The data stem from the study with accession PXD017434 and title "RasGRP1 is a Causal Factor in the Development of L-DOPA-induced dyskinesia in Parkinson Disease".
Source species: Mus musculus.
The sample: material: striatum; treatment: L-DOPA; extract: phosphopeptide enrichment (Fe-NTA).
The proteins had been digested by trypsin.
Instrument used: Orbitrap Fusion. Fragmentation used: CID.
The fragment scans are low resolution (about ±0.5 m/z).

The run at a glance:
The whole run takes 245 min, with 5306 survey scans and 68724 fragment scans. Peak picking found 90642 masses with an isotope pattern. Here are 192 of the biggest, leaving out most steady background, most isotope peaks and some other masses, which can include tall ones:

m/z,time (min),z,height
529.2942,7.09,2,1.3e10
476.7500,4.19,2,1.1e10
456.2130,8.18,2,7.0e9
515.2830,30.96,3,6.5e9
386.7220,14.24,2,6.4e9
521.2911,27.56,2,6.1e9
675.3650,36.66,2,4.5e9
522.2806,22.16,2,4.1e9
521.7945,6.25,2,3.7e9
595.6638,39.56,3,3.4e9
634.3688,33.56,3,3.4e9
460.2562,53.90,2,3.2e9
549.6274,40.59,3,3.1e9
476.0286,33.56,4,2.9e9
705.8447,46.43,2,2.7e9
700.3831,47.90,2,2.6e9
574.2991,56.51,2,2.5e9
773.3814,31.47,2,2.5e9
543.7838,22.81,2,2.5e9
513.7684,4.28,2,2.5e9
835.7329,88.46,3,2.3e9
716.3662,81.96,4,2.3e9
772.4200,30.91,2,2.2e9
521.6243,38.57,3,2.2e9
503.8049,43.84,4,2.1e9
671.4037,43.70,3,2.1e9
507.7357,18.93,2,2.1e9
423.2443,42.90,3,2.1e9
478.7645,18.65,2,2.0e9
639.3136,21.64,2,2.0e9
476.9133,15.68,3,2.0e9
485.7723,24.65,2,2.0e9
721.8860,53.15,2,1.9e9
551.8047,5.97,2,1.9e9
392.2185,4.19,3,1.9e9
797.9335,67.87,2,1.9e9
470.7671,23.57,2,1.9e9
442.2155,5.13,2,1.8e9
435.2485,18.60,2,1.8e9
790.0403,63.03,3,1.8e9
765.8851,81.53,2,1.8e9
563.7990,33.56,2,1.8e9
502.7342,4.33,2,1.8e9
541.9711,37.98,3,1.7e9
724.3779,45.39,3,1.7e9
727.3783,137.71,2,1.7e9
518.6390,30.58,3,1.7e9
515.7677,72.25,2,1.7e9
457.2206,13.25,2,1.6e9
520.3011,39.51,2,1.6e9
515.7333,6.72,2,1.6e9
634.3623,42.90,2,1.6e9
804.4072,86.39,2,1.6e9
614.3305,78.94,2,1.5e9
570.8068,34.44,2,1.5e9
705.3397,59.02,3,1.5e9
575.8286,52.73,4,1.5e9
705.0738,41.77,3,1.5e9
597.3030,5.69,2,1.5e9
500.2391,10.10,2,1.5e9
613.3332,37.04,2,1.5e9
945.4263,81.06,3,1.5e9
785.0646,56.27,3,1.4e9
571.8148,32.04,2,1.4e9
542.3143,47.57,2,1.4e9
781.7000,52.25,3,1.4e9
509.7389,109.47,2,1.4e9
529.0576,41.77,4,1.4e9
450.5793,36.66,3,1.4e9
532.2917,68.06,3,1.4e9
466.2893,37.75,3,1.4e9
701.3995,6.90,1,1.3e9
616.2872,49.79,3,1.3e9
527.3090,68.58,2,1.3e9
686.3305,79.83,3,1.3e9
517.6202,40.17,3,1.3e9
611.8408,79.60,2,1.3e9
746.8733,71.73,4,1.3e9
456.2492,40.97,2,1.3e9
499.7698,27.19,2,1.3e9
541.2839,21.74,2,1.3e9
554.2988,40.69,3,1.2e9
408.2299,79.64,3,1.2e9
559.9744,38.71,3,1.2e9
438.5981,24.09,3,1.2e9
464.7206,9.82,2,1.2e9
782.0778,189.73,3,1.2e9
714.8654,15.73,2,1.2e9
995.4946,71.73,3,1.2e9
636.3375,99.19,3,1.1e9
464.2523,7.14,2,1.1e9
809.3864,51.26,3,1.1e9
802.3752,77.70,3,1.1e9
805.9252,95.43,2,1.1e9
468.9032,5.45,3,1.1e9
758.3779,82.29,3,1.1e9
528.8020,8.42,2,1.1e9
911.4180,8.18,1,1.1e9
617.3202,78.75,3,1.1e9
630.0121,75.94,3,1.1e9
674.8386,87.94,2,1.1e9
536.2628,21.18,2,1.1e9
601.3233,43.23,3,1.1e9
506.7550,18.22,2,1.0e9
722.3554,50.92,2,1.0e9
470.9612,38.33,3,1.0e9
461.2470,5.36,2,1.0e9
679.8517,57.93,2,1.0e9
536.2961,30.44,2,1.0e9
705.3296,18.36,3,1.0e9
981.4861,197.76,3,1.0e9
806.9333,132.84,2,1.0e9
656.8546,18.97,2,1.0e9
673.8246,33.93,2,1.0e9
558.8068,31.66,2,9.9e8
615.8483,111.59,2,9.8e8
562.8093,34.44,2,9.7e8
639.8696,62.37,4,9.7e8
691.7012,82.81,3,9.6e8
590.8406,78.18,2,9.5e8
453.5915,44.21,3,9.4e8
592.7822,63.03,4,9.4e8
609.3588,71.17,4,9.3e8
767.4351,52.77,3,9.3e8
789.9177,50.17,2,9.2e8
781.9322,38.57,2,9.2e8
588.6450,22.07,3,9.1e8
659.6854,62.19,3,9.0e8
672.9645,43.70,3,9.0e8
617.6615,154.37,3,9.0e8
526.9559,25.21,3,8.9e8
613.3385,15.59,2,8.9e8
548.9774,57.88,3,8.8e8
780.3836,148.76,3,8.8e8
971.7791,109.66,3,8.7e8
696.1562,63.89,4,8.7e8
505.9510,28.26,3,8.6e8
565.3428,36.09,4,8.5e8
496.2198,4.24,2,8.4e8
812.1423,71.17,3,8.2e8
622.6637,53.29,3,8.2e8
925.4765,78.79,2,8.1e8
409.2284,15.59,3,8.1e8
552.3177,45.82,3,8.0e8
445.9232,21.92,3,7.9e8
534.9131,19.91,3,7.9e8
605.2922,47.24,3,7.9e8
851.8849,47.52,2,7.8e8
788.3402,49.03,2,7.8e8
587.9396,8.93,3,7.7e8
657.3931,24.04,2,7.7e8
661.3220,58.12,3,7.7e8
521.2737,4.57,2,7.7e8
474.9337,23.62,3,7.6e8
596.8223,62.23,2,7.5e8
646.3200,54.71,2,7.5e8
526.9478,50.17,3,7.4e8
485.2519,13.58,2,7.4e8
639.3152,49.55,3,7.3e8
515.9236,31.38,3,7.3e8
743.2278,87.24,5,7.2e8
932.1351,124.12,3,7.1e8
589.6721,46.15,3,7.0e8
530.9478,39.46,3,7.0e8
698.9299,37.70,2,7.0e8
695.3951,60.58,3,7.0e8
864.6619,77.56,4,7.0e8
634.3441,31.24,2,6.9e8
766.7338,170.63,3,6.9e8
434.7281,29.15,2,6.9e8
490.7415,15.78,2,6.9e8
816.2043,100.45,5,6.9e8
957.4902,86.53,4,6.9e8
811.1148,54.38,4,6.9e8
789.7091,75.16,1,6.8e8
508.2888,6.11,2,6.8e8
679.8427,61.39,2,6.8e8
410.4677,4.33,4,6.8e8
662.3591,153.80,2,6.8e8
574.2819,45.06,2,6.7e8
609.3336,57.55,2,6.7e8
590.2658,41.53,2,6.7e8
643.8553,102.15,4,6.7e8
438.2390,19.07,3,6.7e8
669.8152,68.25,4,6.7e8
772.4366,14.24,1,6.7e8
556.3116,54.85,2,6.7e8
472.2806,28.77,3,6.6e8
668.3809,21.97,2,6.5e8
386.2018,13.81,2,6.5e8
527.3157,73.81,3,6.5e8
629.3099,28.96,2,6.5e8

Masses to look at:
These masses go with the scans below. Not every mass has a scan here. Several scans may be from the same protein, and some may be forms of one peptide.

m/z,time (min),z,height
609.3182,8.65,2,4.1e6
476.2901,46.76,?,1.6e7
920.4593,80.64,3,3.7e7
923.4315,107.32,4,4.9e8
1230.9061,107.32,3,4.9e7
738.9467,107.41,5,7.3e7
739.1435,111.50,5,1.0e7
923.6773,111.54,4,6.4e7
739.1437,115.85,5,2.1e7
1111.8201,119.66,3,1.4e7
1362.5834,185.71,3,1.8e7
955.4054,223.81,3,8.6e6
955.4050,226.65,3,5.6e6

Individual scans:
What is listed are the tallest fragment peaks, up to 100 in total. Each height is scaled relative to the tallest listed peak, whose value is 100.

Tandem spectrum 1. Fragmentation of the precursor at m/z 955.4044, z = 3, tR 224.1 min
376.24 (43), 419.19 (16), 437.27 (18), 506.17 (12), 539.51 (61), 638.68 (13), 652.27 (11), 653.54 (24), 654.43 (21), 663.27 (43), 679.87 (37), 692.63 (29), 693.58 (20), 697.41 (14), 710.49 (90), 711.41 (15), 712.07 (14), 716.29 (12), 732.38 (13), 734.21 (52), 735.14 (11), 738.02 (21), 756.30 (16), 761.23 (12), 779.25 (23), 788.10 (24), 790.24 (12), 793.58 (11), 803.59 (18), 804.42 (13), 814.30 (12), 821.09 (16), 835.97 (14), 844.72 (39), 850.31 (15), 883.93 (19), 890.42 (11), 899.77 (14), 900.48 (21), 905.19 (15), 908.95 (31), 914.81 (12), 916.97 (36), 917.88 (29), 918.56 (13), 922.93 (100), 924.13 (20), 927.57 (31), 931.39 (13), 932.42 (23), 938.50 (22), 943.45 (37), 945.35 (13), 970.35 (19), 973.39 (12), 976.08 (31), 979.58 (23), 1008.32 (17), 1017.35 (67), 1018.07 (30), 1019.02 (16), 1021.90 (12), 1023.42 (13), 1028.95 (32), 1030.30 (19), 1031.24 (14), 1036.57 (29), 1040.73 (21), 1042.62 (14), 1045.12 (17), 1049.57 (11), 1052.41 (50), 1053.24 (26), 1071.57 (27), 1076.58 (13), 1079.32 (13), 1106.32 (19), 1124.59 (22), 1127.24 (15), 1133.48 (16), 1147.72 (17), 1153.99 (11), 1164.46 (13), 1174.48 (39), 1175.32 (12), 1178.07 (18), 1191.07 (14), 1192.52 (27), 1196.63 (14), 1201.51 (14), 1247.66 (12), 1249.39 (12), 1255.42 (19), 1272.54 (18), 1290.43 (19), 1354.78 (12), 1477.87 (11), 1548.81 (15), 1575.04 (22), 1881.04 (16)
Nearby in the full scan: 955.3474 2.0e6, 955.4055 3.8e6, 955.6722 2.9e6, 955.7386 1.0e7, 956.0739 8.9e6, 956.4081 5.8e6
Proposed sequence: (+42.01)-SGS(+79.97)YDEASEEITDSFWEVGNYK(+229.16)
Probability correct: 60%
Next best: (+42.01)-S(+79.97)GSYDEASEEITDSFWEVGNYK(+229.16), probability 30%
Same sequence; the site is what is uncertain.
Peaks accounted for, assuming the first: y1 (376.24) | b4-H3PO4 (419.19) | y2 (539.51) | y3 (653.54) | b6-H3PO4 (663.27) | y9^2 (679.87) | y4 (710.49) | y4 iso1 (711.41) | b6 (761.23) | y11^2 (788.10) | b7-H2O (814.30) | y12^2 (844.72) | y13^2 (908.95) | p-H3PO4^3 (922.93) | y6 (938.50) | b17-H3PO4^2 (979.58) | y15^2 (1017.35) | b9-H2O (1030.30) | b9-H2O iso1 (1031.24) | y16^2 (1052.41) | y7 (1124.59) | y18^2 (1174.48) | b11-H3PO4 (1192.52) | b11 (1290.43) | y11 (1575.04)

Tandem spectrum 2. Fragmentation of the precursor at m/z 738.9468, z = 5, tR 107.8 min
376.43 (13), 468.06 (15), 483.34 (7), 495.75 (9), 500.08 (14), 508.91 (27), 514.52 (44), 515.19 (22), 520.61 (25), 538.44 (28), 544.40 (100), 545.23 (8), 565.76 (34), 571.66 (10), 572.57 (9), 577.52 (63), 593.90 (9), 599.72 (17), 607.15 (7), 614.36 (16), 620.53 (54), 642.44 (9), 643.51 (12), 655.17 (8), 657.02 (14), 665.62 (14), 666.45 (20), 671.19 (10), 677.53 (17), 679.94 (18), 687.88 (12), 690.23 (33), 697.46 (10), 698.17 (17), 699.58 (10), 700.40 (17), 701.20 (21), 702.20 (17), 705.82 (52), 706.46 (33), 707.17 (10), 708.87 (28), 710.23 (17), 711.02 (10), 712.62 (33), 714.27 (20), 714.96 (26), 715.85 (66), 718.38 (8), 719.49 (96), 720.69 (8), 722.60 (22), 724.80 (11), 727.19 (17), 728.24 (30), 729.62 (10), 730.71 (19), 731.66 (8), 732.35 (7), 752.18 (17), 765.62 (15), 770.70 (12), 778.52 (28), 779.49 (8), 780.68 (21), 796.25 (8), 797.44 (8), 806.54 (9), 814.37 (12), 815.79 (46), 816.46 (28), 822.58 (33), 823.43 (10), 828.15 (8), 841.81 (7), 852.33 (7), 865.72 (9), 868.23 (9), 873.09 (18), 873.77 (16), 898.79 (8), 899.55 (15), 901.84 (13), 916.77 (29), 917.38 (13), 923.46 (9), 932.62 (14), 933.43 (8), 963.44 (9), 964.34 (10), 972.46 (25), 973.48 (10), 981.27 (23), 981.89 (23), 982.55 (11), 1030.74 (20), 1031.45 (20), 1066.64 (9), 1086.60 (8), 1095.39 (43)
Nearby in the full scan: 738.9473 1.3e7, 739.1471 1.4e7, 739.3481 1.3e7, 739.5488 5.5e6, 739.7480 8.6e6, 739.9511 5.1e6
Proposed sequence: (+229.16)-K(+229.16)AEGATLSNATGAVESTSQAGDRGS(+79.97)VSS(+79.97)YDR
Probability correct: 30%
Next best: (+229.16)-K(+229.16)AEGATLSNATGAVESTSQAGDRGS(+79.97)VS(+79.97)SYDR, probability 25%; (+229.16)-K(+229.16)AEGATLSNATGAVESTSQAGDRGS(+79.97)VSSY(+79.97)DR, probability 20%; (+229.16)-K(+229.16)AEGATLSNATGAVESTSQAGDRGSVS(+79.97)S(+79.97)YDR, probability 5%; anything else, probability 20%
Same sequence; the site is what is uncertain.
Peaks accounted for, assuming the first: b6^2 (508.91) | b7^2 (565.76) | y5 (707.17) | p-H3PO4^5 (719.49) | b11^2 (752.18) | b12^2 (780.68) | b14^2 (865.72) | y19^2 (1066.64) | y20^2 (1095.39)

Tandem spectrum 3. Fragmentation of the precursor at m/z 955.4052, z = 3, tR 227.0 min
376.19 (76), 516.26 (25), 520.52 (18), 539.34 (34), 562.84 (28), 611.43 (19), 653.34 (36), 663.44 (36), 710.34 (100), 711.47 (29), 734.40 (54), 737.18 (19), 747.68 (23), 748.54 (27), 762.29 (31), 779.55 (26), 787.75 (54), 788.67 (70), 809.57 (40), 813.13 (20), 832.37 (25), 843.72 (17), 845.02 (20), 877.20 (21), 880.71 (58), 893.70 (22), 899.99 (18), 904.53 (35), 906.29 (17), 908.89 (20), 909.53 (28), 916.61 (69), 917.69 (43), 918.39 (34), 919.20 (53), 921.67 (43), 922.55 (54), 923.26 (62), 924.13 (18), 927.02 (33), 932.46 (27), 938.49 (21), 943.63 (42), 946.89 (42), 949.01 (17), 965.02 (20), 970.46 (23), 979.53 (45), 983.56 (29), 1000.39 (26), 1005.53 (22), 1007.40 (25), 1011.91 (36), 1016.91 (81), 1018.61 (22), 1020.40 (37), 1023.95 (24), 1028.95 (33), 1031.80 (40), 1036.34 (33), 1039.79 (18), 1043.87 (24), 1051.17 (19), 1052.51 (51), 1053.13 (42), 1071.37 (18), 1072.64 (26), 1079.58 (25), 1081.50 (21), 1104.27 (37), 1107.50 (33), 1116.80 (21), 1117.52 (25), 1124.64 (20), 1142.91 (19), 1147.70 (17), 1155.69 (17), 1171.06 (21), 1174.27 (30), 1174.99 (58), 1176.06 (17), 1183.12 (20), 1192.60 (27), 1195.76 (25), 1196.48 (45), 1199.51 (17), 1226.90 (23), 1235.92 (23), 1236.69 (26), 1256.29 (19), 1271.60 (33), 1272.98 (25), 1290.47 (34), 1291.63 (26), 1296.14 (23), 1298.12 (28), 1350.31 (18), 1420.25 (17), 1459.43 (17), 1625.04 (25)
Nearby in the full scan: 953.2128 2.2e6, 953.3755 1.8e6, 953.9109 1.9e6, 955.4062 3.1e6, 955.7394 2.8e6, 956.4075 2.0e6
Proposed sequence: (+42.01)-SGS(+79.97)YDEASEEITDSFWEVGNYK(+229.16)
Probability correct: 60%
Next best: (+42.01)-S(+79.97)GSYDEASEEITDSFWEVGNYK(+229.16), probability 30%; (+42.01)-SGSY(+79.97)DEASEEITDSFWEVGNYK(+229.16), probability 5%
Same sequence; the site is what is uncertain.
Peaks accounted for, assuming the first: y1 (376.19) | y2 (539.34) | y7^2 (562.84) | y3 (653.34) | y4 (710.34) | y4 iso1 (711.47) | y11^2 (787.75) | y5 (809.57) | y13^2 (908.89) | b8 (919.20) | p-H3PO4^3 (922.55) | y6 (938.49) | b17-H3PO4^2 (979.53) | y15^2 (1016.91) | y16^2 (1052.51) | y17^2 (1117.52) | y7 (1124.64) | y18^2 (1174.99) | b21-H2O^2 (1235.92) | y19^2 (1256.29) | y8 (1271.60) | b11 (1290.47) | b11 iso1 (1291.63)

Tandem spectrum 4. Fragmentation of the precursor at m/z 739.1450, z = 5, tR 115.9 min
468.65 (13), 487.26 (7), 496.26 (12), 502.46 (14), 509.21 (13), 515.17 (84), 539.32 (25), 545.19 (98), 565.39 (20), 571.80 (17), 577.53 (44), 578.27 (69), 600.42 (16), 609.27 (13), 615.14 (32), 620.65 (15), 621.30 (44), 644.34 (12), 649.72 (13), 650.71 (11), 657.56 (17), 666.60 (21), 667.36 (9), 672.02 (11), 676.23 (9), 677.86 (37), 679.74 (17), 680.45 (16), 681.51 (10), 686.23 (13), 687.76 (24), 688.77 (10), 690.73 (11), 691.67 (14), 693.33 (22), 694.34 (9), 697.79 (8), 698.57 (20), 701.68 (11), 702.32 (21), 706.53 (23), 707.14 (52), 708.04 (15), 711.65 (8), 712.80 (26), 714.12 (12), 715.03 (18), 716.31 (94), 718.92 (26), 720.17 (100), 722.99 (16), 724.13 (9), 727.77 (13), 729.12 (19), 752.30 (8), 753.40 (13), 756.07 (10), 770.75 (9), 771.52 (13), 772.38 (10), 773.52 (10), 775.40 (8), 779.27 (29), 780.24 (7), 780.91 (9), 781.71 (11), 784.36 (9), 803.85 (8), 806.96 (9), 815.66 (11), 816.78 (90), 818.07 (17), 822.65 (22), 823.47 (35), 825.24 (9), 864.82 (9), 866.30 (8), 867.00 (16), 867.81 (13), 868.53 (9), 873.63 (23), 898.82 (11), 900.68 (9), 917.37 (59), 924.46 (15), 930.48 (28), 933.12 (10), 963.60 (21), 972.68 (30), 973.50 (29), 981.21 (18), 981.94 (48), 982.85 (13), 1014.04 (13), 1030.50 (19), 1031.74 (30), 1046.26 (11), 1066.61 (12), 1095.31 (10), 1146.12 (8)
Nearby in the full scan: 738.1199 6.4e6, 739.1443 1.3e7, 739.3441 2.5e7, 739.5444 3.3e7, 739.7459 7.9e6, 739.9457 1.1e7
Proposed sequence: (+229.16)-K(+229.16)AEGATLSN(+0.98)ATGAVESTSQAGDRGS(+79.97)VS(+79.97)SYDR
Probability correct: 30%
Next best: (+229.16)-K(+229.16)AEGATLSNATGAVESTSQAGDRGS(+79.97)VSS(+79.97)YDR via the M+1 peak, probability 15%; (+229.16)-K(+229.16)AEGATLSNATGAVESTSQAGDRGS(+79.97)VSSY(+79.97)DR via the M+1 peak, probability 10%; (+229.16)-K(+229.16)AEGATLSNATGAVESTSQAGDRGS(+79.97)VS(+79.97)SYDR via the M+1 peak, probability 10%; anything else, probability 35%
Peaks accounted for, assuming the first: y7^2 (487.26) | y20-H3PO4^3 (697.79) | y5 (707.14) | y5 iso1 (708.04) | b11^2 (752.30) | b13^2 (816.78) | b14^2 (866.30) | y19^2 (1066.61)

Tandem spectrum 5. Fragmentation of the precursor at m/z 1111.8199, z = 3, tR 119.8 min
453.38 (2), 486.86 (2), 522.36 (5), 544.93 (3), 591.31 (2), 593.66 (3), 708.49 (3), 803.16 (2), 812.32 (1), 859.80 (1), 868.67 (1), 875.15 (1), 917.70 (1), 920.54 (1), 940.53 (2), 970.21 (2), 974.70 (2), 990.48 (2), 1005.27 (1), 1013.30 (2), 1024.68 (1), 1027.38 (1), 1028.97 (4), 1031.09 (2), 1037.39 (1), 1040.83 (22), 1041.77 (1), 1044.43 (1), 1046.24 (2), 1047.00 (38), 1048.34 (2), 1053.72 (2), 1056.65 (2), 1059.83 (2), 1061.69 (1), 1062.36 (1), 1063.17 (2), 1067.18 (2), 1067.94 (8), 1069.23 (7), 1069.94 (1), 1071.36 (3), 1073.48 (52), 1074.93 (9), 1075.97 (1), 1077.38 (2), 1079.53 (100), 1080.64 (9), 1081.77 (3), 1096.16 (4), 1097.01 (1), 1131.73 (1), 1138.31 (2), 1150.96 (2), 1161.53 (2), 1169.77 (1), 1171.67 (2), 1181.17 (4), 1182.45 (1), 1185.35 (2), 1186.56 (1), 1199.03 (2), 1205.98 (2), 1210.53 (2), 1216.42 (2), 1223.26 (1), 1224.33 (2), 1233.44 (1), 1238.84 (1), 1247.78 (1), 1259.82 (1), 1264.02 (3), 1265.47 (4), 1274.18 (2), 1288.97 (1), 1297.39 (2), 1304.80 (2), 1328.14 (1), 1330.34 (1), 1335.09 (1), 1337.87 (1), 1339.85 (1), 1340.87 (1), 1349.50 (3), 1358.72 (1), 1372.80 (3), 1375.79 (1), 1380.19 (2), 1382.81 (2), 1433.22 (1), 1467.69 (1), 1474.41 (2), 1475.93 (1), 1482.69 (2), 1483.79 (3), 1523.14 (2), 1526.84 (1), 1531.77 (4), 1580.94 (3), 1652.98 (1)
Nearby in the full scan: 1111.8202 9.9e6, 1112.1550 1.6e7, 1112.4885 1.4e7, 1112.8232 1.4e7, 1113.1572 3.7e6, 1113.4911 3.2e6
Proposed sequence: (+229.16)-AEGATLSNATGAVESTSQAGDRGS(+79.97)VSS(+79.97)YDR
Probability correct: 25%
Next best: (+229.16)-AEGATLSNATGAVESTSQAGDRGS(+79.97)VS(+79.97)SYDR, probability 25%; (+229.16)-AEGATLSNATGAVESTSQAGDRGSVS(+79.97)S(+79.97)YDR, probability 20%; (+229.16)-AEGATLSNATGAVESTSQAGDRGSVS(+79.97)SY(+79.97)DR, probability 5%; anything else, probability 25%
Same sequence; the site is what is uncertain.
Peaks accounted for, assuming the first: y3 (453.38) | y4-H3PO4 (522.36) | y9-H3PO4^2 (544.93) | y6-H3PO4 (708.49) | y20-H3PO4^2 (1046.24) | b21^2 (1074.93) | p-H3PO4^3 (1079.53) | b25-H3PO4^2 (1265.47) | b13 (1372.80) | b14-H2O (1483.79)

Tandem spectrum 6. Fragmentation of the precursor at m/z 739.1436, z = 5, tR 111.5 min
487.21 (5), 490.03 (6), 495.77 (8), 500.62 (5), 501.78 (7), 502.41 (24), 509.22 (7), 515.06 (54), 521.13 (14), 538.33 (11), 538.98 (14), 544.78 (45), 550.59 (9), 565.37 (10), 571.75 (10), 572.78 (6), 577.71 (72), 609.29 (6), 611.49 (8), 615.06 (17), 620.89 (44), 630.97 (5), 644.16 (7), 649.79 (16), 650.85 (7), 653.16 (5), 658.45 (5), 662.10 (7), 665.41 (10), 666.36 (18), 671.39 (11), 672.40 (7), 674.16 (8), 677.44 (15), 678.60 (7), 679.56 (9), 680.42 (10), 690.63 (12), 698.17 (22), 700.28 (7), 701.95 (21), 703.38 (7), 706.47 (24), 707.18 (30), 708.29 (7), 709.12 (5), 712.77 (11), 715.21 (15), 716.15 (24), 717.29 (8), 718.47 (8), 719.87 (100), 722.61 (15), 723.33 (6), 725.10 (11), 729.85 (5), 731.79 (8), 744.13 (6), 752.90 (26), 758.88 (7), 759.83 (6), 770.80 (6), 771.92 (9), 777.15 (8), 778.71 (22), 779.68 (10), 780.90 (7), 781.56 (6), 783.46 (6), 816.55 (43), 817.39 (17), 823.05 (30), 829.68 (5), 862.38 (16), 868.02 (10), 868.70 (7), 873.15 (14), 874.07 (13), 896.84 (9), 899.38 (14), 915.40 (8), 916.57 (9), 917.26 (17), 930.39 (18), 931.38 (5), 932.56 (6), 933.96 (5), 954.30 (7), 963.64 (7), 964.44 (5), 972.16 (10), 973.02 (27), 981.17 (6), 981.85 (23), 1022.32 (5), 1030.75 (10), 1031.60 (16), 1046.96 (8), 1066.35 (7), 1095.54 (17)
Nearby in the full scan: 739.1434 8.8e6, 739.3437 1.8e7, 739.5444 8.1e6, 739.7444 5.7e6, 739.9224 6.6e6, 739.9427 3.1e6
Proposed sequence: (+229.16)-K(+229.16)AEGATLSN(+0.98)ATGAVESTSQAGDRGS(+79.97)VS(+79.97)SYDR
Probability correct: 85%
Next best: anything else, probability 15%
Peaks accounted for: y9-H3PO4^2 (544.78) | b7^2 (565.37) | y5-H3PO4 (609.29) | b2 (658.45) | b9^2 or y12-H3PO4^2 (666.36) | b10^2 (701.95) | y5 (707.18) | p-H3PO4^5 (719.87) | b13^2 (816.55)

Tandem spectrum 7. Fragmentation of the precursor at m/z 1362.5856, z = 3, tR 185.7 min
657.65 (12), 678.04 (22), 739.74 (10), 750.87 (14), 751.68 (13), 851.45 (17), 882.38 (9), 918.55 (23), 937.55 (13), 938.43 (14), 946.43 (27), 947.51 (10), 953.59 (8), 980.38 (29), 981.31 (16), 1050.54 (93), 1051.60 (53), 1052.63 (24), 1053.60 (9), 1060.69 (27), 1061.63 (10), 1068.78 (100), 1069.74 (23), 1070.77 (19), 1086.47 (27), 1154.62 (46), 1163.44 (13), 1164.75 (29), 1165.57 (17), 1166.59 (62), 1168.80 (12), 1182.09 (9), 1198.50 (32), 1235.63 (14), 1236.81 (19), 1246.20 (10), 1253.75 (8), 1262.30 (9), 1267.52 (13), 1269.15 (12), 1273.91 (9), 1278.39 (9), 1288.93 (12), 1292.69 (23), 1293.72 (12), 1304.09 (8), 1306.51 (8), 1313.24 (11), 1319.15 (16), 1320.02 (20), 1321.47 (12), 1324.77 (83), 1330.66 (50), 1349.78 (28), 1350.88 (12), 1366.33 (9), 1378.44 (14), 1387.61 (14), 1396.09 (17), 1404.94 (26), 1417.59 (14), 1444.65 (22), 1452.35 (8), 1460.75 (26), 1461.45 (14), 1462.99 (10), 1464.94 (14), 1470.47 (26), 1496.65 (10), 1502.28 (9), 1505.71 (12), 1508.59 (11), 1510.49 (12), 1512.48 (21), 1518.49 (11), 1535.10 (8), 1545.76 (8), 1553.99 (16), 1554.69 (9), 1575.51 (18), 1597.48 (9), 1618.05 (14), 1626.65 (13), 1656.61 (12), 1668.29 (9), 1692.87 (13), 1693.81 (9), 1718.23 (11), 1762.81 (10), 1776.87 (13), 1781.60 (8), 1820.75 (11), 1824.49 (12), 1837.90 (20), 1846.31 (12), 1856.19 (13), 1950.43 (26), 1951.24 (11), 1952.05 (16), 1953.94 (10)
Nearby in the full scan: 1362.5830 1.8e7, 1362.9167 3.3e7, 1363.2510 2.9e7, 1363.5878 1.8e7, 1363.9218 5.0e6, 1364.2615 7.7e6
Proposed sequence: (+229.16)-GQTYATEWSDDES(+79.97)GNPFGGNEANGGANPFEDDAK(+229.16)
Probability correct: 65%
Next best: (+229.16)-GQTYATEWS(+79.97)DDESGNPFGGNEANGGANPFEDDAK(+229.16), probability 25%
Same sequence; the site is what is uncertain.
Peaks accounted for, assuming the first: b6 (851.45) | y17^2 (946.43) | y6 (953.59) | b7 (980.38) | b7 iso1 (981.31) | y7 (1050.54) | y7 iso1 (1051.60) | y19^2 (1068.78) | y8 (1164.75) | y8 iso1 (1165.57) | b8 (1166.59) | y9 (1235.63) | b9 (1253.75) | y10 (1292.69) | y10 iso1 (1293.72) | y11 (1349.78) | y11 iso1 (1350.88) | y26^2 (1460.75) | b28-H3PO4^2 or b27^2 (1518.49) | y27^2 (1553.99) | b31^2 or b13-NH3 (1762.81)

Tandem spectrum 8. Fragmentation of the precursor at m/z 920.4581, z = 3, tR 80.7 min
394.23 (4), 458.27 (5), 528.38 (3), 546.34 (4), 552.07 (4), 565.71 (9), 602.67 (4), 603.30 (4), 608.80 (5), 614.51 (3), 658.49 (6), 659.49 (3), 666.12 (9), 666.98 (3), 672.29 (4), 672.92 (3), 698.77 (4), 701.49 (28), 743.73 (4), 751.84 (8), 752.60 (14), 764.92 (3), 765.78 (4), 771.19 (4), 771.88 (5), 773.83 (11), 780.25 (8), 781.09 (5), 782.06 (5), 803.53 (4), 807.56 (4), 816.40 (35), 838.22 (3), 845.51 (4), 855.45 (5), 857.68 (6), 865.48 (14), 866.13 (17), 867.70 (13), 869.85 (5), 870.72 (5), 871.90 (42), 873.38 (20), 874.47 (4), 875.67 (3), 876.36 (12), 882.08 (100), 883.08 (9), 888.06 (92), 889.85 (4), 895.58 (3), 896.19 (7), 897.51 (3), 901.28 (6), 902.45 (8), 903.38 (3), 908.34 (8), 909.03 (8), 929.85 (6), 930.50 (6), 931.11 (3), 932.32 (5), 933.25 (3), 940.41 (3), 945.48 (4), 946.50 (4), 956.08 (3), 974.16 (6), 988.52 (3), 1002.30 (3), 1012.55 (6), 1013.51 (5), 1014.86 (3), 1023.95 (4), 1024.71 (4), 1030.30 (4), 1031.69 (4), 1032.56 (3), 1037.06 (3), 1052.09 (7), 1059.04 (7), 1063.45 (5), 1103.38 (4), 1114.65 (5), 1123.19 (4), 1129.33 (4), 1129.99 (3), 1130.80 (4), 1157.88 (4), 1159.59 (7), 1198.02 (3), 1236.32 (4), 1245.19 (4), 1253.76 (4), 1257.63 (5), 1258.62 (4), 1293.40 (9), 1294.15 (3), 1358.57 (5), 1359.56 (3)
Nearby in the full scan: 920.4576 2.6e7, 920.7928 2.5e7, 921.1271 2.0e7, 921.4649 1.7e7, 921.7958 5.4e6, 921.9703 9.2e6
Proposed sequence: (+229.16)-K(+229.16)AEGATLSNATGAVESTS(+79.97)QAGDR
Probability correct: 45%
Next best: (+229.16)-K(+229.16)AEGATLSNATGAVES(+79.97)TSQAGDR, probability 40%; (+229.16)-K(+229.16)AEGATLSNATGAVEST(+79.97)SQAGDR, probability 10%
Same sequence; the site is what is uncertain.
Peaks accounted for, assuming the first: y5 (546.34) | b7^2 or y10^2 (565.71) | b2 (658.49) | b2 iso1 (659.49) | b9^2 (666.12) | b10^2 (701.49) | b12^2 (780.25) | b14^2 (865.48) | y17^2 (871.90) | p-H3PO4^3 (888.06) | y8 (901.28) | y9-H3PO4 (932.32) | y9-H3PO4 iso1 (933.25) | y9 (1030.30) | y12 (1257.63) | y12 iso1 (1258.62) | b22^2 (1293.40) | y13 (1358.57) | y13 iso1 (1359.56)

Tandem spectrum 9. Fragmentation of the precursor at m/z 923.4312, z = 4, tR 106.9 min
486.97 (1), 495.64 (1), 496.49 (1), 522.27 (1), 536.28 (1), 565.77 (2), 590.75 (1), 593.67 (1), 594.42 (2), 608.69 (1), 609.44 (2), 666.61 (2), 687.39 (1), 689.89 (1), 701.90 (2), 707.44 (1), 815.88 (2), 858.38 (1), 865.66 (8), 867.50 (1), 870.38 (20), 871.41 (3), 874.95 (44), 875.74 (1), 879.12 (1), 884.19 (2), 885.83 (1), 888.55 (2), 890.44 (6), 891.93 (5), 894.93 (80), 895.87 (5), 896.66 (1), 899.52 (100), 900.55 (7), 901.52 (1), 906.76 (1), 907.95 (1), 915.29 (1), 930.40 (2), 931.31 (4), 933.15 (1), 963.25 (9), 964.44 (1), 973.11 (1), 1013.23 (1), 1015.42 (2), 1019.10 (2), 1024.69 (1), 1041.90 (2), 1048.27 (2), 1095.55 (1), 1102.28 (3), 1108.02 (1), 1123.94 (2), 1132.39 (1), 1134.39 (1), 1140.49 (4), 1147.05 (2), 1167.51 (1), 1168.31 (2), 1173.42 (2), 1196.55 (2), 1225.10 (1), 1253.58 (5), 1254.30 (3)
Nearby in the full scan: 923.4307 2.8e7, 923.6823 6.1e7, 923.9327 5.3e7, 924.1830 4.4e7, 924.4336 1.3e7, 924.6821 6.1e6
Proposed sequence: (+229.16)-K(+229.16)AEGATLSNATGAVES(+79.97)TSQAGDRGSVSS(+79.97)YDR
Probability correct: 15%
Next best: (+229.16)-K(+229.16)AEGATLSNATGAVESTSQAGDRGS(+79.97)VSS(+79.97)YDR, probability 10%; (+229.16)-K(+229.16)AEGATLSNATGAVES(+79.97)TSQAGDRGSVS(+79.97)SYDR, probability 10%; (+229.16)-K(+229.16)AEGATLSNATGAVESTSQAGDRGS(+79.97)VS(+79.97)SYDR, probability 5%; anything else, probability 60%
Same sequence; the site is what is uncertain.
Peaks accounted for, assuming the first: b14^2 (865.66)

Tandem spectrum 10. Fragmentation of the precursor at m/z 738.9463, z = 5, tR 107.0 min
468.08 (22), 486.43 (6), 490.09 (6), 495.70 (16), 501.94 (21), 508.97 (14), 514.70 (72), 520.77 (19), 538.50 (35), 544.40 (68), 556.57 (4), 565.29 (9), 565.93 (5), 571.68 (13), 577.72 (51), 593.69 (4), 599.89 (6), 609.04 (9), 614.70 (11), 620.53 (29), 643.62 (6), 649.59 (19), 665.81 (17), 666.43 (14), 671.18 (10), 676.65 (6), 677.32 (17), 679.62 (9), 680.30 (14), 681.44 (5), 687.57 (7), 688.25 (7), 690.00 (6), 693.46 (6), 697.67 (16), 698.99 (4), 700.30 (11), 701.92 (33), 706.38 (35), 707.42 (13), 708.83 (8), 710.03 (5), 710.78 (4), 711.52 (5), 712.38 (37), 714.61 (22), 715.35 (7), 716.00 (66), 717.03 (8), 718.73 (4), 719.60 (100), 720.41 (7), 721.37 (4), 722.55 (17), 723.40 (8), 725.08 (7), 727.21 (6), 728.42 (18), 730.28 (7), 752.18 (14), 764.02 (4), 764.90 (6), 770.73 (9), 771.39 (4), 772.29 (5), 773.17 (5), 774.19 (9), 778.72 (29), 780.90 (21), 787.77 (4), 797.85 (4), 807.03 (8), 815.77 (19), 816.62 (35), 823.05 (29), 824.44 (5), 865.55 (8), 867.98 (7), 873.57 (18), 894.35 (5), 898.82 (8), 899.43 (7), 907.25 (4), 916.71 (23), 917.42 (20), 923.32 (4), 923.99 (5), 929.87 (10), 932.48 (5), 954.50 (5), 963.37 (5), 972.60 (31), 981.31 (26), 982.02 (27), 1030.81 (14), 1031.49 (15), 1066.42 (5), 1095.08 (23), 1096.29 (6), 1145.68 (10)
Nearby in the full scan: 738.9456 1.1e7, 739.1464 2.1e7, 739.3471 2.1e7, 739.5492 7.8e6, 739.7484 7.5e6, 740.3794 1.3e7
Proposed sequence: (+229.16)-K(+229.16)AEGATLSNATGAVESTSQAGDRGS(+79.97)VSS(+79.97)YDR
Probability correct: 30%
Next best: (+229.16)-K(+229.16)AEGATLSNATGAVESTSQAGDRGS(+79.97)VS(+79.97)SYDR, probability 25%; (+229.16)-K(+229.16)AEGATLSNATGAVESTSQAGDRGS(+79.97)VSSY(+79.97)DR, probability 20%; (+229.16)-K(+229.16)AEGATLSNATGAVESTSQAGDRGSVS(+79.97)S(+79.97)YDR, probability 15%
Same sequence; the site is what is uncertain.
Peaks accounted for, assuming the first: b6^2 (508.97) | p-H3PO4^5 (719.60) | b11^2 (752.18) | y14^2 (823.05) | b14^2 (865.55) | y15^2 (873.57) | y16^2 (916.71) | y17^2 (981.31) | y18^2 (1030.81) | y19^2 (1066.42) | y20^2 (1095.08) | y21^2 (1145.68)

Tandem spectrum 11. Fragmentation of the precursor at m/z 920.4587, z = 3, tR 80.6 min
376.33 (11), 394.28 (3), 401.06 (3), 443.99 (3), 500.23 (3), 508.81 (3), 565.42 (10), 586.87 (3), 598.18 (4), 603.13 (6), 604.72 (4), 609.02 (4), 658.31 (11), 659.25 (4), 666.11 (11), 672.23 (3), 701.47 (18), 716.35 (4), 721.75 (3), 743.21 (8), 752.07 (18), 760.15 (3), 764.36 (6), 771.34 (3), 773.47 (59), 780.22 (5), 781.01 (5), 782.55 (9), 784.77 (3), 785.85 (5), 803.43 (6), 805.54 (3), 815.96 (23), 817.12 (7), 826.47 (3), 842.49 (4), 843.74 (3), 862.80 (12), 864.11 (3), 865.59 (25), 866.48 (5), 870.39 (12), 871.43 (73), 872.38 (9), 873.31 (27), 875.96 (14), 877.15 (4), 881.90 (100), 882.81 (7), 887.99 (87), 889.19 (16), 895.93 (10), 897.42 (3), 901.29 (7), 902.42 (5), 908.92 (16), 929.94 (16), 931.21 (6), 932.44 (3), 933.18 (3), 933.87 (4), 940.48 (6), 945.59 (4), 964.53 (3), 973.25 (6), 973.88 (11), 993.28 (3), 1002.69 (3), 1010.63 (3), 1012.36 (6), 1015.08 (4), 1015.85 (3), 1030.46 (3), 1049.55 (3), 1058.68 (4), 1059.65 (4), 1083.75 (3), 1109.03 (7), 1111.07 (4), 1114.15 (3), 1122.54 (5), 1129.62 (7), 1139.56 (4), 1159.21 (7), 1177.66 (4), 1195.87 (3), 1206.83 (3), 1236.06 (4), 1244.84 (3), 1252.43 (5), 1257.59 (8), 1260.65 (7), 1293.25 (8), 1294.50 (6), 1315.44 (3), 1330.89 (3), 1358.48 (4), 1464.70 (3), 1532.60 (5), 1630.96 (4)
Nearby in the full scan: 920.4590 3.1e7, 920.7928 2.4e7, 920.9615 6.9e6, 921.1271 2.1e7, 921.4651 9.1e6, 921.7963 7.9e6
Proposed sequence: (+229.16)-K(+229.16)AEGATLSNATGAVEST(+79.97)SQAGDR
Probability correct: 35%
Next best: (+229.16)-K(+229.16)AEGATLSNATGAVES(+79.97)TSQAGDR, probability 35%; (+229.16)-K(+229.16)AEGATLSNATGAVESTS(+79.97)QAGDR, probability 30%
Same sequence; the site is what is uncertain.
Peaks accounted for, assuming the first: b7^2 or y10^2 (565.42) | b2 (658.31) | b2 iso1 (659.25) | b9^2 (666.11) | b10^2 (701.47) | y7-H3PO4 (716.35) | b11-H2O^2 (743.21) | b11^2 (752.07) | y8-H3PO4 (803.43) | y16^2 or b13^2 (815.96) | b14^2 (865.59) | p-H3PO4^3 (887.99) | y8 (901.29) | y8 iso1 (902.42) | b15^2 (929.94) | b16^2 (973.88) | y9-H2O (1012.36) | b17-H3PO4^2 (1015.08) | y9 (1030.46) | b18-H3PO4^2 (1058.68) | b19-H3PO4^2 (1122.54) | y12 (1257.59) | y13-H3PO4 (1260.65) | b22^2 (1293.25) | b9 (1330.89) | y13 (1358.48) | y16-H3PO4 (1532.60) | b13 (1630.96)

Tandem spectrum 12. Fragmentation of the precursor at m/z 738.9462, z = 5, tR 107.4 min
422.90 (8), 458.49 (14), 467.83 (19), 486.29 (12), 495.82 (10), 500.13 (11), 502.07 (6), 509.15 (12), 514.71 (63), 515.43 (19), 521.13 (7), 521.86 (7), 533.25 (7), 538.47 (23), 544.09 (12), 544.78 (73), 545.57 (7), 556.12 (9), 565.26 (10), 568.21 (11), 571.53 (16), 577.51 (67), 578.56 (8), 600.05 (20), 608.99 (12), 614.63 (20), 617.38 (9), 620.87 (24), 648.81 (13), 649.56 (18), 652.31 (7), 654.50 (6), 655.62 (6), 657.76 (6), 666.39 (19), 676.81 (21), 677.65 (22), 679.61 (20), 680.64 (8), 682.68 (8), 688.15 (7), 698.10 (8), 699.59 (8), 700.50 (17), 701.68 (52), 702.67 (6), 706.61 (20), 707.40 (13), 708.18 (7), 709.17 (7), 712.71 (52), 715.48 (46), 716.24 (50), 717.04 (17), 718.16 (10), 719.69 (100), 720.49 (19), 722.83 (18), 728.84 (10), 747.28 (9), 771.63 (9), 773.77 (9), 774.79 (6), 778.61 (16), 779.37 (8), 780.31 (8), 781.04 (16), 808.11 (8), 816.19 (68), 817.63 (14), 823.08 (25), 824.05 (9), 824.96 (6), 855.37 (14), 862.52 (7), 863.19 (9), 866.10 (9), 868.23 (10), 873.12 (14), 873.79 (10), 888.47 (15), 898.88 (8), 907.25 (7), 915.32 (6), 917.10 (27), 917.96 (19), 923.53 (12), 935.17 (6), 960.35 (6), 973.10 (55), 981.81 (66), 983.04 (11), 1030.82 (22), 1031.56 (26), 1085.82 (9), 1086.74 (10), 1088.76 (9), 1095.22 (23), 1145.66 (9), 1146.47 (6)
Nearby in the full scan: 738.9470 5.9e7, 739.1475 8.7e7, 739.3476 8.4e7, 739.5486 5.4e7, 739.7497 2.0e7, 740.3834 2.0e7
Proposed sequence: (+229.16)-K(+229.16)AEGATLSNATGAVESTSQAGDRGS(+79.97)VSS(+79.97)YDR
Probability correct: 35%
Next best: (+229.16)-K(+229.16)AEGATLSNATGAVESTSQAGDRGS(+79.97)VS(+79.97)SYDR, probability 30%; (+229.16)-K(+229.16)AEGATLSNATGAVESTSQAGDRGS(+79.97)VSSY(+79.97)DR, probability 15%; (+229.16)-K(+229.16)AEGATLSNATGAVESTSQAGDRGSVS(+79.97)S(+79.97)YDR, probability 10%
Same sequence; the site is what is uncertain.
Peaks accounted for, assuming the first: b4^2 (422.90) | b5^2 (458.49) | y9-H3PO4^2 (544.78) | b10^2 (701.68) | y12^2 (715.48) | p-H3PO4^5 (719.69) | b13^2 (816.19) | y16^2 (917.10) | y17^2 (981.81) | y18^2 (1030.82) | y20^2 (1095.22) | y21^2 (1145.66)

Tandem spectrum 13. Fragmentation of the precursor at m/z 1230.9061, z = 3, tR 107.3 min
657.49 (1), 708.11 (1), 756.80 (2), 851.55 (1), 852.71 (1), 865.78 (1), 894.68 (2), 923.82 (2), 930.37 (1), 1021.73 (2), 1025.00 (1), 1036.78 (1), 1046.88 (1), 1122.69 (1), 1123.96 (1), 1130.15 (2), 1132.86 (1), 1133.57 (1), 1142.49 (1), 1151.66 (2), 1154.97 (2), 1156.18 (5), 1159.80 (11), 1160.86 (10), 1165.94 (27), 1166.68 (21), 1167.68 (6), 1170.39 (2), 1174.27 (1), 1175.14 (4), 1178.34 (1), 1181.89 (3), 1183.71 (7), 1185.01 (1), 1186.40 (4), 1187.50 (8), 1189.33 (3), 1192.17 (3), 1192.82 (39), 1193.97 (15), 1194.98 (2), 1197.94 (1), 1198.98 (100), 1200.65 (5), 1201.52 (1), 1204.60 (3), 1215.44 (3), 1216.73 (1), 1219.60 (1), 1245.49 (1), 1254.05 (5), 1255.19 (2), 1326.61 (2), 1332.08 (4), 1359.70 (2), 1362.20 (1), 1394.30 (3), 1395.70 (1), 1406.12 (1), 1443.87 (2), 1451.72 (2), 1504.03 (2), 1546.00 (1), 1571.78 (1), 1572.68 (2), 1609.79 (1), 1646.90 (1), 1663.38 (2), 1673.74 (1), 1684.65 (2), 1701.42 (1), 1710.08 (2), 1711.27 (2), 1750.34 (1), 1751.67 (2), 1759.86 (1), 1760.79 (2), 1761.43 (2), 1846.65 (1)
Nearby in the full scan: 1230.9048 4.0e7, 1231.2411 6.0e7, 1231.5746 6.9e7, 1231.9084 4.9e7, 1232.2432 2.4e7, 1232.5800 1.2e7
Proposed sequence: (+229.16)-K(+229.16)AEGATLSNATGAVESTSQAGDRGS(+79.97)VSS(+79.97)YDR
Probability correct: 10%
Next best: (+229.16)-K(+229.16)AEGATLSNATGAVESTSQAGDRGS(+79.97)VS(+79.97)SYDR, probability 10%; (+229.16)-K(+229.16)AEGATLSNATGAVES(+79.97)TSQAGDRGSVSS(+79.97)YDR, probability 5%; (+229.16)-K(+229.16)AEGATLSNATGAVES(+79.97)TSQAGDRGSVS(+79.97)SYDR, probability 5%; anything else, probability 70%
Same sequence; the site is what is uncertain.
Peaks accounted for, assuming the first: y9 (1186.40) | y23-H3PO4^2 (1189.33) | b25-H3PO4^2 (1394.30) | b30-H3PO4^2 (1710.08)

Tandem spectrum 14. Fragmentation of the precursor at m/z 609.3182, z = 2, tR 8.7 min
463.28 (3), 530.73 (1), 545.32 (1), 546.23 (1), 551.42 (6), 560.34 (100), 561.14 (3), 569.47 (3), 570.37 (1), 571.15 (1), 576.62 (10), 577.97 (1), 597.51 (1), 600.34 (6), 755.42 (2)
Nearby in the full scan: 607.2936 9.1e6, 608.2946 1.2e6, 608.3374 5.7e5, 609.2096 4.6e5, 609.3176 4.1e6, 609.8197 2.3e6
Proposed sequence: no peptide assigned

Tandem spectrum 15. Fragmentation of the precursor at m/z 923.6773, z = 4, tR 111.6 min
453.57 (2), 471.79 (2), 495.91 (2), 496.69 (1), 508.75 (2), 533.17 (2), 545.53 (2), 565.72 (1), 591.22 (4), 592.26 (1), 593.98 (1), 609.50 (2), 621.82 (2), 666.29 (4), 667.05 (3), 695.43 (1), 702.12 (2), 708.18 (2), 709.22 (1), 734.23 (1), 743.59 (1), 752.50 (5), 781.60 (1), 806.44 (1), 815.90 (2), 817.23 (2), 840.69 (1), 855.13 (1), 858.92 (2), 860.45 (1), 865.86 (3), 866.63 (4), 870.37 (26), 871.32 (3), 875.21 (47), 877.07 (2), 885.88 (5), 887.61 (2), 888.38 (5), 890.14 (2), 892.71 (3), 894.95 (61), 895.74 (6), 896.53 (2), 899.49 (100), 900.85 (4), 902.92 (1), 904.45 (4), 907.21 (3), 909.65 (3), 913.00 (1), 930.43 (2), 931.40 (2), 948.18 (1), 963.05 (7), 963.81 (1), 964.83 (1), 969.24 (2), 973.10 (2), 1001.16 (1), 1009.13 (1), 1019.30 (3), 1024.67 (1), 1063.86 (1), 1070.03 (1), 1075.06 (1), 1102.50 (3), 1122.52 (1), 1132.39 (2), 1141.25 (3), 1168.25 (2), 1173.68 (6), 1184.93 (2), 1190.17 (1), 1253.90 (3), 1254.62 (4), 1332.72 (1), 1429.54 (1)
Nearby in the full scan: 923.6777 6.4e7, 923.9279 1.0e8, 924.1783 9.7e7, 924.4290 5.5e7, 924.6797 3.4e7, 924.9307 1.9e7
Proposed sequence: not identified

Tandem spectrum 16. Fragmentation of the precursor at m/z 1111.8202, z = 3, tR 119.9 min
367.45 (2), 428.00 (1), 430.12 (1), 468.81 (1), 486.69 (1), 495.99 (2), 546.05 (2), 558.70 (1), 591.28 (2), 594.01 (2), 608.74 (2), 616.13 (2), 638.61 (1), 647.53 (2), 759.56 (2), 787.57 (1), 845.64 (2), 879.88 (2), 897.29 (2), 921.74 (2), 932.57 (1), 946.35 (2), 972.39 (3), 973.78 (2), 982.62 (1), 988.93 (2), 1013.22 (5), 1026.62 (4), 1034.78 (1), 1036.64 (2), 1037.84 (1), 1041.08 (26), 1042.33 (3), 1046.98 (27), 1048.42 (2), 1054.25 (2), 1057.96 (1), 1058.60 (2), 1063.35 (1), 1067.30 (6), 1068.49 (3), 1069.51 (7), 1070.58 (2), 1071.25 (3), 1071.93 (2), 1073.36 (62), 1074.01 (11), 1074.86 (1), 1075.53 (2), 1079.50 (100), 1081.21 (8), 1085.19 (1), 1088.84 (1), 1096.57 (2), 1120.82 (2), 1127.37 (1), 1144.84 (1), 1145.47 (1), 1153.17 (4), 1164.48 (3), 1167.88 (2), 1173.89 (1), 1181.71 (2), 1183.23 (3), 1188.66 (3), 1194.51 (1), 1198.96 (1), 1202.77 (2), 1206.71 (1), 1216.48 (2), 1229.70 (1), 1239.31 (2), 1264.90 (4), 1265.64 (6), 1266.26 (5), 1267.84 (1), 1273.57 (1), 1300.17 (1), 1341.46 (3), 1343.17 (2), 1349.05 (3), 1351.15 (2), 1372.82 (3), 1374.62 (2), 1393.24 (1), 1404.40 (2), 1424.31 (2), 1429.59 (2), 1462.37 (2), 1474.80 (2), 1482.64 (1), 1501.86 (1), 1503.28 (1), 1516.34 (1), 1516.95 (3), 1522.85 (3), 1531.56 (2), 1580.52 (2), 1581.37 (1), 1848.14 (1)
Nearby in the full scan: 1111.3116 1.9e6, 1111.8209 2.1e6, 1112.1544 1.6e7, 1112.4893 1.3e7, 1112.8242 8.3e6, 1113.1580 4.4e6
Proposed sequence: (+229.16)-AEGATLSNATGAVESTSQAGDRGS(+79.97)VS(+79.97)SYDR
Probability correct: 20%
Next best: (+229.16)-AEGATLSNATGAVESTSQAGDRGS(+79.97)VSS(+79.97)YDR, probability 15%; (+229.16)-AEGATLSNATGAVESTSQAGDRGSVS(+79.97)S(+79.97)YDR, probability 15%; (+229.16)-AEGATLSNATGAVESTSQAGDRGSVS(+79.97)SY(+79.97)DR, probability 5%; anything else, probability 45%
Same sequence; the site is what is uncertain.
Peaks accounted for, assuming the first: b16^2 (845.64) | y17-H2O^2 (972.39) | y8-NH3 (1013.22) | b9-H2O (1026.62) | p-H3PO4^3 (1079.50) | y21-H3PO4^2 (1096.57) | y11-NH3 (1341.46) | b26-H3PO4^2 (1349.05) | b13 (1372.82) | y27^2 (1424.31) | b28^2 (1522.85)

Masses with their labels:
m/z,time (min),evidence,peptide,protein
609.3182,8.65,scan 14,unknown,-
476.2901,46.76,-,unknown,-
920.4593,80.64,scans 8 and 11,(+229.16)-K(+229.16)AEGATLSNATGAVESTS(+79.97)QAGDR (site uncertain),Pacsin1
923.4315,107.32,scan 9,(+229.16)-K(+229.16)AEGATLSNATGAVES(+79.97)TSQAGDRGSVSS(+79.97)YDR (only a guess),"Pacsin1, if the peptide is right"
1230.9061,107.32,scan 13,(+229.16)-K(+229.16)AEGATLSNATGAVESTSQAGDRGS(+79.97)VSS(+79.97)YDR (only a guess),"Pacsin1, if the peptide is right"
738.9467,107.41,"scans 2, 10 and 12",(+229.16)-K(+229.16)AEGATLSNATGAVESTSQAGDRGS(+79.97)VSS(+79.97)YDR (site uncertain),Pacsin1
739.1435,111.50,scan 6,(+229.16)-K(+229.16)AEGATLSN(+0.98)ATGAVESTSQAGDRGS(+79.97)VS(+79.97)SYDR,Pacsin1
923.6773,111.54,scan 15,unknown,-
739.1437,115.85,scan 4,(+229.16)-K(+229.16)AEGATLSN(+0.98)ATGAVESTSQAGDRGS(+79.97)VS(+79.97)SYDR (only a guess),"Pacsin1, if the peptide is right"
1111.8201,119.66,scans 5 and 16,(+229.16)-AEGATLSNATGAVESTSQAGDRGS(+79.97)VSS(+79.97)YDR (only a guess),"Pacsin1, if the peptide is right"
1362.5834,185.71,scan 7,(+229.16)-GQTYATEWSDDES(+79.97)GNPFGGNEANGGANPFEDDAK(+229.16) (site uncertain),Pacsin1
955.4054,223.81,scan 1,(+42.01)-SGS(+79.97)YDEASEEITDSFWEVGNYK(+229.16) (site uncertain),Pacsin1
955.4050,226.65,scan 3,(+42.01)-SGS(+79.97)YDEASEEITDSFWEVGNYK(+229.16) (site uncertain),Pacsin1

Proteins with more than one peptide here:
- Scans 1, 3, 6, 7, 8, 10, 11 and 12: 4 peptides of Protein kinase C and casein kinase substrate in neurons protein 1 (Pacsin1, Q61644). These scans cover residues 2-23 and 319-383 of its 441 residues. Scans 2, 4, 5, 9, 13 and 16 may belong here too.